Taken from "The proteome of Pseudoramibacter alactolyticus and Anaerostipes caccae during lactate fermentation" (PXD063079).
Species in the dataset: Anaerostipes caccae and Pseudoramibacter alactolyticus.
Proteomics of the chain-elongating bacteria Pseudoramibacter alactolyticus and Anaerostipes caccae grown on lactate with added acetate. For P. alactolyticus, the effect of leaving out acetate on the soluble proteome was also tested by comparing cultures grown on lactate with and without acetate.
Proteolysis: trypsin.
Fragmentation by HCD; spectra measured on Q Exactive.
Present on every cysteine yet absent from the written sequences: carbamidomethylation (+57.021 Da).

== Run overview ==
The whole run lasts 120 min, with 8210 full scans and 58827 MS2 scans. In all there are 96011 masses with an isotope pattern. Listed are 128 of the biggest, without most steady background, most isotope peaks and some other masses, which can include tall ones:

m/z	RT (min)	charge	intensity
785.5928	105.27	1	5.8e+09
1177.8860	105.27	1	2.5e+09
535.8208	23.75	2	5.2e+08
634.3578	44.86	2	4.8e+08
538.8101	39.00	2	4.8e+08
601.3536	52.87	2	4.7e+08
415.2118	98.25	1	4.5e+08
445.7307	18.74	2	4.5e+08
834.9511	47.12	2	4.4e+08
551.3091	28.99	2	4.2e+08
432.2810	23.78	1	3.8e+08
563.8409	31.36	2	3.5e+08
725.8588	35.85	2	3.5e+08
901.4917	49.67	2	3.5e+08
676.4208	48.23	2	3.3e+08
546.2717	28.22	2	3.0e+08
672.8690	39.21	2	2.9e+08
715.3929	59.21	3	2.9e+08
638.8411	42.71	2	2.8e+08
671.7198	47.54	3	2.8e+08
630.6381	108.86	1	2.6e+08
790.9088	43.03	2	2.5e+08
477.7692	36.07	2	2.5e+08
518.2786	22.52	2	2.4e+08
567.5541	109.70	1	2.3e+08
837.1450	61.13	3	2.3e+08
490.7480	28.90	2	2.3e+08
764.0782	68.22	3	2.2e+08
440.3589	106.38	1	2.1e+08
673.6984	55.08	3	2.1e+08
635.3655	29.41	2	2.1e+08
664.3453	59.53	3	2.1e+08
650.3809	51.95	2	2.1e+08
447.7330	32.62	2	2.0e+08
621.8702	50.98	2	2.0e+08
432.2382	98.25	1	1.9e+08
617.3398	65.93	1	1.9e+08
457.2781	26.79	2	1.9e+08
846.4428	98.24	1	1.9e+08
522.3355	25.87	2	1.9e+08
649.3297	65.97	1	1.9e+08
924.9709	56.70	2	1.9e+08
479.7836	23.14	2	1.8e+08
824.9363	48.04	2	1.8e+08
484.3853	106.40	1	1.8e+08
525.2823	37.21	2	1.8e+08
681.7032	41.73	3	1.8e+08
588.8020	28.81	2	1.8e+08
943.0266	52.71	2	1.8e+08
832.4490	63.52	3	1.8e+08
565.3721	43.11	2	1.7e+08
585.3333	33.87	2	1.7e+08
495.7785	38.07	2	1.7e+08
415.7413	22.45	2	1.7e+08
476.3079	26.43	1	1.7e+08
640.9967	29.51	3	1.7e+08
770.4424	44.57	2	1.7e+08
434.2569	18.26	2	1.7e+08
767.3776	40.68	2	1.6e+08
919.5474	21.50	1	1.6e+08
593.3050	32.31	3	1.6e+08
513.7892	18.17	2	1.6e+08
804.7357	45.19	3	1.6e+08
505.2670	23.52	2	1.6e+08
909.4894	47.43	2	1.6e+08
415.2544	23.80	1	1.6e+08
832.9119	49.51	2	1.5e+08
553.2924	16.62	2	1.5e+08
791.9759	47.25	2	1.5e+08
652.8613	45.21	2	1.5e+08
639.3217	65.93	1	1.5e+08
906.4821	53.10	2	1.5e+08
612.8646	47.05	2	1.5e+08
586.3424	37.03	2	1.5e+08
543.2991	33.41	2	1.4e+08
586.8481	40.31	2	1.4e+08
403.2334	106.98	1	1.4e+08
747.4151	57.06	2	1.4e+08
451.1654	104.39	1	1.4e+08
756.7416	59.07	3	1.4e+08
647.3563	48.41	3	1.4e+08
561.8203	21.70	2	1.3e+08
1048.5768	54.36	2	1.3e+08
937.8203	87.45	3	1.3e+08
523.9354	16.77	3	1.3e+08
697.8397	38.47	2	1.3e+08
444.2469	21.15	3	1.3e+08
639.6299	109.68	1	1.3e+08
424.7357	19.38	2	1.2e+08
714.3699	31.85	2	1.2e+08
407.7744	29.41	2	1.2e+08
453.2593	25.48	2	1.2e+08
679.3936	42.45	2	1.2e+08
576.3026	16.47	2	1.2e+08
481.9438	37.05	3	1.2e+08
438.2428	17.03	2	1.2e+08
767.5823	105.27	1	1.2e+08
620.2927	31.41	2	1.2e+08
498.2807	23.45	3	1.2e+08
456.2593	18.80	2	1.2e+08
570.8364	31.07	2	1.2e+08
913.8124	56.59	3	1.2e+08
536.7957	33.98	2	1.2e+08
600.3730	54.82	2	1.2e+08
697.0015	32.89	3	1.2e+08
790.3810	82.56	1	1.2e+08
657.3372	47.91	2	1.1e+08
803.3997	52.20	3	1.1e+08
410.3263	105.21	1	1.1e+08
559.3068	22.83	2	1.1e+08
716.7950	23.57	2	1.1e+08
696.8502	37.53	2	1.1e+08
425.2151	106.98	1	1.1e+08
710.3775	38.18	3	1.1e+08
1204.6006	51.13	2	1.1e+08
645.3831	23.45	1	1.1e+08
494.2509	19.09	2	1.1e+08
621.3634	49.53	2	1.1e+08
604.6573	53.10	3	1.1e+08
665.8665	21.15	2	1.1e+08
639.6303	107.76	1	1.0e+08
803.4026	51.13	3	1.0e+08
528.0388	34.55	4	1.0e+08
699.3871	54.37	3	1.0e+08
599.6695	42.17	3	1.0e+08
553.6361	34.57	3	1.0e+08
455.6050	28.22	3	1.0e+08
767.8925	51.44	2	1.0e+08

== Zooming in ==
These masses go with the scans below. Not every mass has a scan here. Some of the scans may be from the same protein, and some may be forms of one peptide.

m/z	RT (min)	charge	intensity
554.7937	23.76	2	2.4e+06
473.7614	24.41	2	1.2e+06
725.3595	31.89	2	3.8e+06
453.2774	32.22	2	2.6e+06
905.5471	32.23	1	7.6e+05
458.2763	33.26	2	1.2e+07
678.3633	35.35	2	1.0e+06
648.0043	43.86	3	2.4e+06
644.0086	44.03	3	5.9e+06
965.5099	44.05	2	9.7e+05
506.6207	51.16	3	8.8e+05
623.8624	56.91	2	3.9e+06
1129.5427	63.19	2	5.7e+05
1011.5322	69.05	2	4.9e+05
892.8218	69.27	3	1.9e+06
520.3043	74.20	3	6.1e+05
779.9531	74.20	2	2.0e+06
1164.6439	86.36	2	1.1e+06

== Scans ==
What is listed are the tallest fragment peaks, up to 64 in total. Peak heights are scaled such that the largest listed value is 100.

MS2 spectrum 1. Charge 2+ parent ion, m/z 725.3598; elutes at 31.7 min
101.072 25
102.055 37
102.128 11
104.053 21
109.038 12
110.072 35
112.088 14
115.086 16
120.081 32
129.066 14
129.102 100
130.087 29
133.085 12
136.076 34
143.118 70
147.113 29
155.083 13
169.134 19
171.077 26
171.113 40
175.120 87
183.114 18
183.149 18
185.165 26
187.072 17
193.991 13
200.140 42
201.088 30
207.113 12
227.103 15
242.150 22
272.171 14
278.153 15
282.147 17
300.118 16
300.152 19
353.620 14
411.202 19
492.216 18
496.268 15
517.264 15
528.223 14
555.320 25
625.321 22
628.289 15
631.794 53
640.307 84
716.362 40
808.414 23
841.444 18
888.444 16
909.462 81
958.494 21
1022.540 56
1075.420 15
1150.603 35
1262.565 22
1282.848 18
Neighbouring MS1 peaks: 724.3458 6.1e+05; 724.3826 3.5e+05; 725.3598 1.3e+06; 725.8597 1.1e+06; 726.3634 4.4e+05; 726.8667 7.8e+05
Best hit: unassigned

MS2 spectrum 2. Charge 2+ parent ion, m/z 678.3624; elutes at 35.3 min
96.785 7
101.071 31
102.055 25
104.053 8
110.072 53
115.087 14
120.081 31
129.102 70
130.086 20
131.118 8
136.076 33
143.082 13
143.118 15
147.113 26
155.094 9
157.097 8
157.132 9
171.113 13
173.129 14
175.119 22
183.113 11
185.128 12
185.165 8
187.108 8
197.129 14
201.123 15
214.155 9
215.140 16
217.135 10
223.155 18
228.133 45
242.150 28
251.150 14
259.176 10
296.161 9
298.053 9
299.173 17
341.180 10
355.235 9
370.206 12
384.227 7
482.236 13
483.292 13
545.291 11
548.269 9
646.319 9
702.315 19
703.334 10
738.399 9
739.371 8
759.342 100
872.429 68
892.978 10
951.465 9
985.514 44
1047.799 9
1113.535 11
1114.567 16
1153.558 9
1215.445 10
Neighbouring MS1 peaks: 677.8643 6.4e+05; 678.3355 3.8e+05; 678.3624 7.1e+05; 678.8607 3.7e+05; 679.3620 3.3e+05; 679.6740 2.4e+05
Best hit: AAVQLLGGYGYSR via the M+1 peak (prob. 99%)
Protein: Acyl-CoA dehydrogenase, C-terminal domain protein (ANACAC_00471, B0MA96, Anaerostipes caccae)
Fragment ions: 759.34 -> y7; 872.43 -> y8; 228.13 -> internal LGG; 985.51 -> y9; 136.08 -> imm. Y; 101.07 -> imm. Q; 242.15 -> b3; 175.12 -> y1; 702.32 -> y6; 299.17 -> internal AVQ; 115.09 -> a2; 143.08 -> b2; 483.29 -> b5; 482.24 -> y4; 370.21 -> b4; 214.16 -> a3; 355.24 -> internal QLL

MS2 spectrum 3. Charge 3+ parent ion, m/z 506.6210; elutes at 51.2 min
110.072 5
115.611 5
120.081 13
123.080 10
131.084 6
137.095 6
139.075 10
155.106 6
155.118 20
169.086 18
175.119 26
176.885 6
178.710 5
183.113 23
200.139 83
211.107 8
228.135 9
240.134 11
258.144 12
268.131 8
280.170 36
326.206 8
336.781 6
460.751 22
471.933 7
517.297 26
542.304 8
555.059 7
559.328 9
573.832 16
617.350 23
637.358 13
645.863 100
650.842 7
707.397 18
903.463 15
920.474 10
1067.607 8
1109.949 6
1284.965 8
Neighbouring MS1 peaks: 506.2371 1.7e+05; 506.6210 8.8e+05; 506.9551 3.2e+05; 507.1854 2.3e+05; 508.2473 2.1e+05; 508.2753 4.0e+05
Best hit: NLGSLIFVDLRDR (prob. 99%)
Protein: Aspartate--tRNA ligase (aspS, B0MCR3, Anaerostipes caccae)
Fragment ions: 645.86 -> y11++; 200.14 -> a2; 280.17 -> y4++; 175.12 -> y1; 517.30 -> y8++; 617.35 -> y10++; 460.75 -> y7++; 573.83 -> y9++; 903.46 -> y7-NH3; 120.08 -> imm. F; 637.36 -> y11-NH3++; 258.14 -> internal LGS; 240.13 -> internal LGS-H2O; 228.14 -> b2; 559.33 -> y4; 542.30 -> y4-NH3; 268.13 -> b3-NH3; 211.11 -> b2-NH3

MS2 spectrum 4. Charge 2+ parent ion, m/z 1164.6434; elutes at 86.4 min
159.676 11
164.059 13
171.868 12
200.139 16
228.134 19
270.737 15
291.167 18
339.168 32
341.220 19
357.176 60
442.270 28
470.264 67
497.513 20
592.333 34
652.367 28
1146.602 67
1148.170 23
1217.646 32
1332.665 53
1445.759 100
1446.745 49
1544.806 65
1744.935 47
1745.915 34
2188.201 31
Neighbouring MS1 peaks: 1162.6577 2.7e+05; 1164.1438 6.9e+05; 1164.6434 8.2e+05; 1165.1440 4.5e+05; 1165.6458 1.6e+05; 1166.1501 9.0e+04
Best hit: EINIISIVLDAPENTISTLSGK via the M+1 peak (prob. 90%)
Fragment ions: 1445.76 -> y14; 470.26 -> b4; 1146.60 -> y11; 1544.81 -> y15; 357.18 -> b3; 1332.67 -> y13; 1744.94 -> y17; 592.33 -> y6; 339.17 -> b3-H2O; 1217.65 -> y12; 652.37 -> b6-H2O; 442.27 -> a4; 228.13 -> internal IN; 341.22 -> internal INI; 291.17 -> y3; 200.14 -> internal IN-CO

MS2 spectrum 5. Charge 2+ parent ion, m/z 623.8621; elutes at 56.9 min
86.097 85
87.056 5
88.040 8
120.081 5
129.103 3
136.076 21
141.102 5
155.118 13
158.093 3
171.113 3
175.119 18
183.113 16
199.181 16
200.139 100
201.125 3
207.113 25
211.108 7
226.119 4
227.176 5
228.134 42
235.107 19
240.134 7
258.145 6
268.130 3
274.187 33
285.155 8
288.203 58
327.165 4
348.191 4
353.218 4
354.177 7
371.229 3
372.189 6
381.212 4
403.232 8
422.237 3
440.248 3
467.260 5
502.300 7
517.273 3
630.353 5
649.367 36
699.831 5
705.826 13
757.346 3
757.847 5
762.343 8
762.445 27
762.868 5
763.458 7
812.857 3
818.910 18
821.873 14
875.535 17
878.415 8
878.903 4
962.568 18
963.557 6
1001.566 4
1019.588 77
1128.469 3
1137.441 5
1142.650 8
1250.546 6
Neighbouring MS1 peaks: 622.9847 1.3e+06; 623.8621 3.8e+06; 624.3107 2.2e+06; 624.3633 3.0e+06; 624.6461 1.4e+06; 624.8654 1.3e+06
Compared with scan 3, this peptide measures about 271.13 Da lighter. Shared peaks include scan 3's b2 and y1. Moved by the same mass: that scan's y4 to 288.20 (y2 here).
Best hit: NLGSLIFVDLR (prob. 99%)
Protein: Aspartate--tRNA ligase (aspS, B0MCR3, Anaerostipes caccae)
Fragment ions: 200.14 -> a2; 86.10 -> imm. L/I; 1019.59 -> y9; 288.20 -> y2; 228.13 -> b2; 649.37 -> y5; 762.45 -> y6; 175.12 -> y1; 962.57 -> y8; 875.54 -> y7; 199.18 -> internal LI-CO; 183.11 -> internal SL-H2O; 88.04 -> imm. D; 285.16 -> b3; 403.23 -> y3; 502.30 -> y4; 211.11 -> b2-NH3; 354.18 -> b4-H2O; 240.13 -> internal LGS-H2O; 372.19 -> b4; 258.15 -> internal LGS; 87.06 -> a1; 227.18 -> internal LI; 467.26 -> b5-H2O; 120.08 -> imm. F; 268.13 -> b3-NH3; 371.23 -> internal LGSL; 201.13 -> internal SL; 171.11 -> internal LG; 158.09 -> y1-NH3

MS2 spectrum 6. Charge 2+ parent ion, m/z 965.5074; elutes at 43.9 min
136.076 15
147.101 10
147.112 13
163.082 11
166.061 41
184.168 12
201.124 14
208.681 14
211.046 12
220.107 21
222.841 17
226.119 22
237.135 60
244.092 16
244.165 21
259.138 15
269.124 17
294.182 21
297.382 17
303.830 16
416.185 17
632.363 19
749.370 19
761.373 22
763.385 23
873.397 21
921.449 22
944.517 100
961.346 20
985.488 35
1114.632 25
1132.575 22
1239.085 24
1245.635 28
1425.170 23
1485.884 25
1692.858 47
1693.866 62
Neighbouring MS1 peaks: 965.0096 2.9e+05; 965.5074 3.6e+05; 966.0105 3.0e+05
Best hit: VHPGNFYGLPQSPQLFK via the M+1 peak (prob. 90%)
Protein: Aspartate--tRNA ligase (aspS, B0MCR3, Anaerostipes caccae)
Fragment ions: 944.52 -> y8; 1693.87 -> y15 isotope; 237.14 -> b2; 1692.86 -> y15; 985.49 -> b9; 1114.63 -> y10; 294.18 -> y2; 269.12 -> internal PGN; 136.08 -> imm. Y; 147.11 -> y1

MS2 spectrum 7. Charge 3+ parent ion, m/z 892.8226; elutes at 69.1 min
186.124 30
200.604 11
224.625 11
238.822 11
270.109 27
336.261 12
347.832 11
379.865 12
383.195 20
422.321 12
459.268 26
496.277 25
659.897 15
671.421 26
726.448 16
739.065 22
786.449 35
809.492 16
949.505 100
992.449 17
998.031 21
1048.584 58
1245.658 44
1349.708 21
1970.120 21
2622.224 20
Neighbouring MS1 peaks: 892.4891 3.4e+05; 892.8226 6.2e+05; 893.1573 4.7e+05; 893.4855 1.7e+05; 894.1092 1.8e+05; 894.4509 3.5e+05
Best hit: GKPGDLLLFAADKDSVVYDVLGNLR via the M+1 peak (prob. 90%)
Protein: Aspartate--tRNA ligase (aspS, B0MCR3, Anaerostipes caccae)
Fragment ions: 949.51 -> y8; 1048.58 -> y9; 1245.66 -> y23++; 786.45 -> y7; 186.12 -> b2; 270.11 -> internal PGD; 459.27 -> y4; 671.42 -> y6; 496.28 -> internal PGDLL; 1349.71 -> y12; 998.03 -> y18++; 383.20 -> internal PGDL

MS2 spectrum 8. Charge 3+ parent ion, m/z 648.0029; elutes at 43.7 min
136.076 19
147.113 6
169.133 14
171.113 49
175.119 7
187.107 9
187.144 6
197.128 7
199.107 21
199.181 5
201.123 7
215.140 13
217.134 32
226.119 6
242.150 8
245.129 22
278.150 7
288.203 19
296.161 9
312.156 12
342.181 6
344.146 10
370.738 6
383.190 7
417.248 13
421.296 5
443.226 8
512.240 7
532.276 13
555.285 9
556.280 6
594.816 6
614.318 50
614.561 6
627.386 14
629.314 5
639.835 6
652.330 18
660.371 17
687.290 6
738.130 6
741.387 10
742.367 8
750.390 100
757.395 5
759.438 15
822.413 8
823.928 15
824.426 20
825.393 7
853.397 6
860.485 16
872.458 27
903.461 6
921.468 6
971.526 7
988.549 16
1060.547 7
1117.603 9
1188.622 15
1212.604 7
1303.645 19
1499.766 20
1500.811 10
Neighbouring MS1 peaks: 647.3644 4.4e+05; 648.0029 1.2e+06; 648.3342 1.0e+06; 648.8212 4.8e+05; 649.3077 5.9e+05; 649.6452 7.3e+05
Best hit: TPPFPVDAEQTVKDELR (prob. 99%)
Protein: Aspartate--tRNA ligase (aspS, B0MCR3, Anaerostipes caccae)
Fragment ions: 750.39 -> y13++; 614.32 -> y16+++; 171.11 -> a2; 217.13 -> internal PF-CO; 872.46 -> y15++; 245.13 -> internal PF; 199.11 -> b2; 1499.77 -> y13; 824.43 -> y14++ isotope; 1303.65 -> y11; 288.20 -> y2; 652.33 -> y11++; 660.37 -> y5; 860.49 -> y7; 988.55 -> y8; 1188.62 -> y10; 759.44 -> y6; 823.93 -> y14++; 169.13 -> internal PV-CO; 532.28 -> y4; 417.25 -> y3; 312.16 -> internal PVD; 741.39 -> y13-H2O++; 1117.60 -> y9; 296.16 -> b3; 443.23 -> b4; 278.15 -> b3-H2O; 197.13 -> internal PV; 175.12 -> y1; 971.53 -> y8-NH3; 201.12 -> internal TV; 383.19 -> internal PVDA; 594.82 -> y10++; 342.18 -> internal PPF; 556.28 -> internal PFPVD

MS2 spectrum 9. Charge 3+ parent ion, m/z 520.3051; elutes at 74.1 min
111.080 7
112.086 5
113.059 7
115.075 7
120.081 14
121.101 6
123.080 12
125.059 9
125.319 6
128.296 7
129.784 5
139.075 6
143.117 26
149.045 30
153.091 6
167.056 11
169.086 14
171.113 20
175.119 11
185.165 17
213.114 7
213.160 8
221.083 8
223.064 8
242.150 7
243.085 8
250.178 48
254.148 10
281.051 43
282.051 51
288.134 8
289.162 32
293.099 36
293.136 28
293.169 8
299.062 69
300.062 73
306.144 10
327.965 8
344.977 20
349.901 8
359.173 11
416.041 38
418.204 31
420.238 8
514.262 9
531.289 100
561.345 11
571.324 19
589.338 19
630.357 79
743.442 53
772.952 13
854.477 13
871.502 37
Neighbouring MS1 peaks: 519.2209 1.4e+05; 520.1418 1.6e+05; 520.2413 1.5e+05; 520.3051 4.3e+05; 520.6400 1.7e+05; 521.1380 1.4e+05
Best hit: VAFGTLVQLVLENR (prob. 99%)
Protein: Glycerol dehydrogenase (HMP0721_1095, E6MGG2, Pseudoramibacter alactolyticus)
Fragment ions: 531.29 -> y4; 630.36 -> y5; 743.44 -> y6; 871.50 -> y7; 289.16 -> y2; 418.20 -> y3; 143.12 -> a2; 171.11 -> b2; 571.32 -> b6-H2O; 589.34 -> b6; 120.08 -> imm. F; 854.48 -> y7-NH3; 175.12 -> y1; 306.14 -> internal FGT; 514.26 -> y4-NH3; 288.13 -> internal FGT-H2O; 112.09 -> imm. R-NH3

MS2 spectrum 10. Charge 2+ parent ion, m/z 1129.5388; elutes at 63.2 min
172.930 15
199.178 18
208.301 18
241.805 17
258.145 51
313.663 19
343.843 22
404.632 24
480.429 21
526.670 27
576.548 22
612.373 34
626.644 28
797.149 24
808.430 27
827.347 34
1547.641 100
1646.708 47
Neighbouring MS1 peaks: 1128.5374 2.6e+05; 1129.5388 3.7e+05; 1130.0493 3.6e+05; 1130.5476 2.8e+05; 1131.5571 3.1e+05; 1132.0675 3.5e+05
Best hit: SGLLQLVFDEDTLSGEDYEK (prob. 60%)
Protein: Aspartate--tRNA ligase (aspS, B0MCR3, Anaerostipes caccae), if the peptide is right
Fragment ions: 1547.64 -> y13; 258.15 -> b3; 1646.71 -> y14; 612.37 -> b6; 827.35 -> y7

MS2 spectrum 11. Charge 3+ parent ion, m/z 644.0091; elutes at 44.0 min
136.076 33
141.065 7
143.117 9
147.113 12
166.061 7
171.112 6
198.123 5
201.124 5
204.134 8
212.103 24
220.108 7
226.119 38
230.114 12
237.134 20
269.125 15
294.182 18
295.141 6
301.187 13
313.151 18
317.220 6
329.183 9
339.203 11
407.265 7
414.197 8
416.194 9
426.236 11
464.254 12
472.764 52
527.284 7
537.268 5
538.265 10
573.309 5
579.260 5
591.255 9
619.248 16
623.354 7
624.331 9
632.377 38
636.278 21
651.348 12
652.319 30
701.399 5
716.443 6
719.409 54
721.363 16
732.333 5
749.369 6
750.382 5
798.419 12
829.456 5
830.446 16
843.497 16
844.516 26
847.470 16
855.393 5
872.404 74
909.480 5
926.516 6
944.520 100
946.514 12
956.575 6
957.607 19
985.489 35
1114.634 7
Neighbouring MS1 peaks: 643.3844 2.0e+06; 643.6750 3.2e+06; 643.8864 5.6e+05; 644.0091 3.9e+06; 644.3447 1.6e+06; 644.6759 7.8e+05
Best hit: VHPGNFYGLPQSPQLFK via the M+1 peak (prob. 99%)
Protein: Aspartate--tRNA ligase (aspS, B0MCR3, Anaerostipes caccae)
Fragment ions: 944.52 -> y8; 872.40 -> b8; 719.41 -> y6; 472.76 -> y8++; 226.12 -> internal PQ; 632.38 -> y5; 985.49 -> b9; 136.08 -> imm. Y; 652.32 -> b6; 636.28 -> internal PGNFYG; 237.13 -> b2; 313.15 -> internal PQS; 294.18 -> y2; 830.45 -> y7-NH3; 847.47 -> y7; 269.13 -> internal PGN; 147.11 -> y1; 464.25 -> y8-NH3++; 798.42 -> y14++; 651.35 -> internal PQSPQL; 426.24 -> internal LPQS; 339.20 -> internal LPQ; 538.27 -> internal PQSPQ; 143.12 -> internal GL-CO; 416.19 -> internal PGNF; 204.13 -> y3++; 407.27 -> y3; 1114.63 -> y10; 926.52 -> y8-H2O; 171.11 -> internal GL; 295.14 -> internal PQS-H2O; 579.26 -> internal PGNFY; 198.12 -> internal PQ-CO; 829.46 -> y7-H2O; 701.40 -> y6-H2O

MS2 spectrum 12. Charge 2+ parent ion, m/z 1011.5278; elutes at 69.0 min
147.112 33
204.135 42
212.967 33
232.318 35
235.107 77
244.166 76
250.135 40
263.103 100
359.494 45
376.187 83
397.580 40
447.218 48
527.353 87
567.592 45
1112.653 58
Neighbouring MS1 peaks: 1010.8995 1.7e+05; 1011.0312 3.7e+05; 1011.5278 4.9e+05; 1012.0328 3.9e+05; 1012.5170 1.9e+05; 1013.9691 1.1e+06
Best hit: DFLAEEGFLEIETPILGK via the M+1 peak (prob. 90%)
Protein: Aspartate--tRNA ligase (aspS, B0MCR3, Anaerostipes caccae)
Fragment ions: 263.10 -> b2; 527.35 -> y5; 376.19 -> b3; 235.11 -> a2; 1112.65 -> y10; 447.22 -> b4; 204.14 -> y2; 147.11 -> y1

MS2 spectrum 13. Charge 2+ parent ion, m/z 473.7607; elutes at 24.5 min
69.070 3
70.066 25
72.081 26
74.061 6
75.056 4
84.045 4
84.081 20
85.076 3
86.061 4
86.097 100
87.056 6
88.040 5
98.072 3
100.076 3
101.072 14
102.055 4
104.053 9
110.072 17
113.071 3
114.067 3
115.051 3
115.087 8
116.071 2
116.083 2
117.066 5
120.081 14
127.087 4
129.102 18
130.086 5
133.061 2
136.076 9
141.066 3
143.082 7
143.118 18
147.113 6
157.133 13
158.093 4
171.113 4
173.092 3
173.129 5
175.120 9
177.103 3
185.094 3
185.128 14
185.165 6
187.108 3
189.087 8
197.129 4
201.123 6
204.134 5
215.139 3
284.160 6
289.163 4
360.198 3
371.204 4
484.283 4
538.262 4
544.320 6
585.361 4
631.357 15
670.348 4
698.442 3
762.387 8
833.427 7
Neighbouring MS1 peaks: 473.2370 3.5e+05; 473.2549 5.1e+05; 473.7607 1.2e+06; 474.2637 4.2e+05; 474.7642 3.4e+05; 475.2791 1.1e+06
Best hit: IAMSALAGGR (prob. 99%)
Protein: Acyl-CoA dehydrogenase, C-terminal domain protein (ANACAC_00471, B0MA96, Anaerostipes caccae)
Fragment ions: 86.10 -> imm. L/I; 631.36 -> y7; 185.13 -> b2; 157.13 -> a2; 104.05 -> imm. M; 175.12 -> y1; 762.39 -> y8; 833.43 -> y9; 544.32 -> y6; 289.16 -> y3; 158.09 -> y1-NH3; 360.20 -> y4

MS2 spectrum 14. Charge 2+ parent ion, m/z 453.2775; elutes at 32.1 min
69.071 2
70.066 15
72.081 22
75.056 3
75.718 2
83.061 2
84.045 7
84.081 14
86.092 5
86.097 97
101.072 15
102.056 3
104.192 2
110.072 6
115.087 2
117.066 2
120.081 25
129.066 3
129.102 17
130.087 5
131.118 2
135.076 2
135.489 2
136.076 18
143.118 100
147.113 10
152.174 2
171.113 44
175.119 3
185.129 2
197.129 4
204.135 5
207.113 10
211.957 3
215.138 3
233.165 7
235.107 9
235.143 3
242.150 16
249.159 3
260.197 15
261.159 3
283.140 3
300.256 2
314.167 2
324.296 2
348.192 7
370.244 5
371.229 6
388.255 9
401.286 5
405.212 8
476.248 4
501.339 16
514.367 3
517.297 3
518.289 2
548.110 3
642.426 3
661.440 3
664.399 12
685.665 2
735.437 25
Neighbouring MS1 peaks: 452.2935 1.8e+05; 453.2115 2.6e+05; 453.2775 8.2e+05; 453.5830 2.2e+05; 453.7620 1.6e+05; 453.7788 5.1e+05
Best hit: GLAYIQLK (prob. 99%)
Protein: Aspartate--tRNA ligase (aspS, B0MCR3, Anaerostipes caccae)
Fragment ions: 143.12 -> a2; 86.10 -> imm. L/I; 171.11 -> b2; 735.44 -> y6; 136.08 -> imm. Y; 129.10 -> y1-H2O; 242.15 -> b3; 501.34 -> y4; 101.07 -> imm. Q; 260.20 -> y2; 84.08 -> imm. K-NH3; 664.40 -> y5; 207.11 -> internal AY-CO; 147.11 -> y1; 235.11 -> internal AY; 388.26 -> y3; 405.21 -> b4; 348.19 -> internal LAY; 84.05 -> imm. Q-NH3; 371.23 -> y3-NH3; 130.09 -> y1-NH3; 370.24 -> y3-H2O; 476.25 -> internal AYIQ; 518.29 -> b5; 185.13 -> internal LA

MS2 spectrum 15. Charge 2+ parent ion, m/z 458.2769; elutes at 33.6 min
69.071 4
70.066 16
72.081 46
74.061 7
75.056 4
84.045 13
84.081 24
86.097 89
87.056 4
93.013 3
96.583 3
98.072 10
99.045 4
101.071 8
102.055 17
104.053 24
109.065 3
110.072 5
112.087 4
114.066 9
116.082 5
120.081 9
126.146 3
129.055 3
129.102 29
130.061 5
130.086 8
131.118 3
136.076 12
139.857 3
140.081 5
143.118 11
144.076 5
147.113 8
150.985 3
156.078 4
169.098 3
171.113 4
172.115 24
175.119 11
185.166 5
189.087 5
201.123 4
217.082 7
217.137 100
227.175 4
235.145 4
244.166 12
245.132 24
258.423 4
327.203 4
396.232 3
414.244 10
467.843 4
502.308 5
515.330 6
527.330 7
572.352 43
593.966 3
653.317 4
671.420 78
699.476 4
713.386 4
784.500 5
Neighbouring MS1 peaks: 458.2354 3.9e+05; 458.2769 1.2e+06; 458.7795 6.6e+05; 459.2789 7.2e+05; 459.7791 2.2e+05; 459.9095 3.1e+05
Best hit: MIVGGGLLR (prob. 80%)
Protein: Acyl-CoA dehydrogenase, C-terminal domain protein (ANACAC_00471, B0MA96, Anaerostipes caccae), if the peptide is right
Fragment ions: 217.14 -> a2; 86.10 -> imm. L/I; 671.42 -> y7; 72.08 -> imm. V; 572.35 -> y6; 245.13 -> b2; 104.05 -> imm. M; 143.12 -> internal GL-CO; 175.12 -> y1; 515.33 -> y5; 784.50 -> y8; 227.18 -> internal LL; 327.20 -> internal IVGG; 112.09 -> imm. R-NH3; 171.11 -> internal GL

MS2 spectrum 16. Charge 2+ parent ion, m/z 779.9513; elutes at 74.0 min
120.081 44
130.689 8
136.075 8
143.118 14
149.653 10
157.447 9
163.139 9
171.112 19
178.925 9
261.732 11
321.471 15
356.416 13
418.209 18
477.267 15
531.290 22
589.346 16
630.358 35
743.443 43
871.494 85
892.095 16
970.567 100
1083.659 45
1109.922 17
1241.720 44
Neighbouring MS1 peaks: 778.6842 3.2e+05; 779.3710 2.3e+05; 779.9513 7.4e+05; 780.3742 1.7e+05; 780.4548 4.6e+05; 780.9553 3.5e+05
Same neutral mass as scan 9, in a different charge state and at about the same time. Shared peaks include that scan's b2, y3, y4, y5, y6 and y7.
Best hit: VAFGTLVQLVLENR (prob. 99%)
Protein: Glycerol dehydrogenase (HMP0721_1095, E6MGG2, Pseudoramibacter alactolyticus)
Fragment ions: 970.57 -> y8; 871.49 -> y7; 1083.66 -> y9; 1241.72 -> y11; 120.08 -> imm. F; 743.44 -> y6; 630.36 -> y5; 531.29 -> y4; 171.11 -> b2; 418.21 -> y3; 143.12 -> a2

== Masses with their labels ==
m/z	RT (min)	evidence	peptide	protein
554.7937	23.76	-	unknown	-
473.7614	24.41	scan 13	IAMSALAGGR	Acyl-CoA dehydrogenase, C-terminal domain protein (B0MA96)
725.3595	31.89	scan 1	unknown	-
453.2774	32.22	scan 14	GLAYIQLK	aspS
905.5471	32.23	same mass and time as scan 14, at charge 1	GLAYIQLK	aspS
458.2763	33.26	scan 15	MIVGGGLLR (uncertain)	Acyl-CoA dehydrogenase, C-terminal domain protein (B0MA96), if the peptide is right
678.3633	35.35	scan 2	AAVQLLGGYGYSR via the M+1 peak	Acyl-CoA dehydrogenase, C-terminal domain protein (B0MA96)
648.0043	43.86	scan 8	TPPFPVDAEQTVKDELR	aspS
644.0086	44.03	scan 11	VHPGNFYGLPQSPQLFK via the M+1 peak	aspS
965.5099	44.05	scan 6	VHPGNFYGLPQSPQLFK via the M+1 peak	aspS
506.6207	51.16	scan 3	NLGSLIFVDLRDR	aspS
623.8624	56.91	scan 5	NLGSLIFVDLR	aspS
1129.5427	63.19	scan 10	SGLLQLVFDEDTLSGEDYEK (uncertain)	aspS, if the peptide is right
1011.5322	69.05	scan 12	DFLAEEGFLEIETPILGK via the M+1 peak	aspS
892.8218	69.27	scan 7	GKPGDLLLFAADKDSVVYDVLGNLR via the M+1 peak	aspS
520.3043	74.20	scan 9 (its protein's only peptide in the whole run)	VAFGTLVQLVLENR	Glycerol dehydrogenase (E6MGG2) (rests on one peptide)
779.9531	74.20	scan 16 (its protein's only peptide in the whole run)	VAFGTLVQLVLENR	Glycerol dehydrogenase (E6MGG2) (rests on one peptide)
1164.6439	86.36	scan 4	EINIISIVLDAPENTISTLSGK via the M+1 peak	-

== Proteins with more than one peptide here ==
- Scans 2 and 13: 2 peptides of Acyl-CoA dehydrogenase, C-terminal domain protein (ANACAC_00471, B0MA96, Anaerostipes caccae). These scans cover residues 235-244 and 334-346 of its 380 residues. Scan 15 may belong here too.
- Scans 3, 5, 6, 7, 8, 11, 12 and 14: 7 peptides of Aspartate--tRNA ligase (aspS, B0MCR3, Anaerostipes caccae). These scans cover residues 37-49, 116-132, 161-178, 193-209, 359-366 and 393-417 of its 599 residues. Scan 10 may belong here too.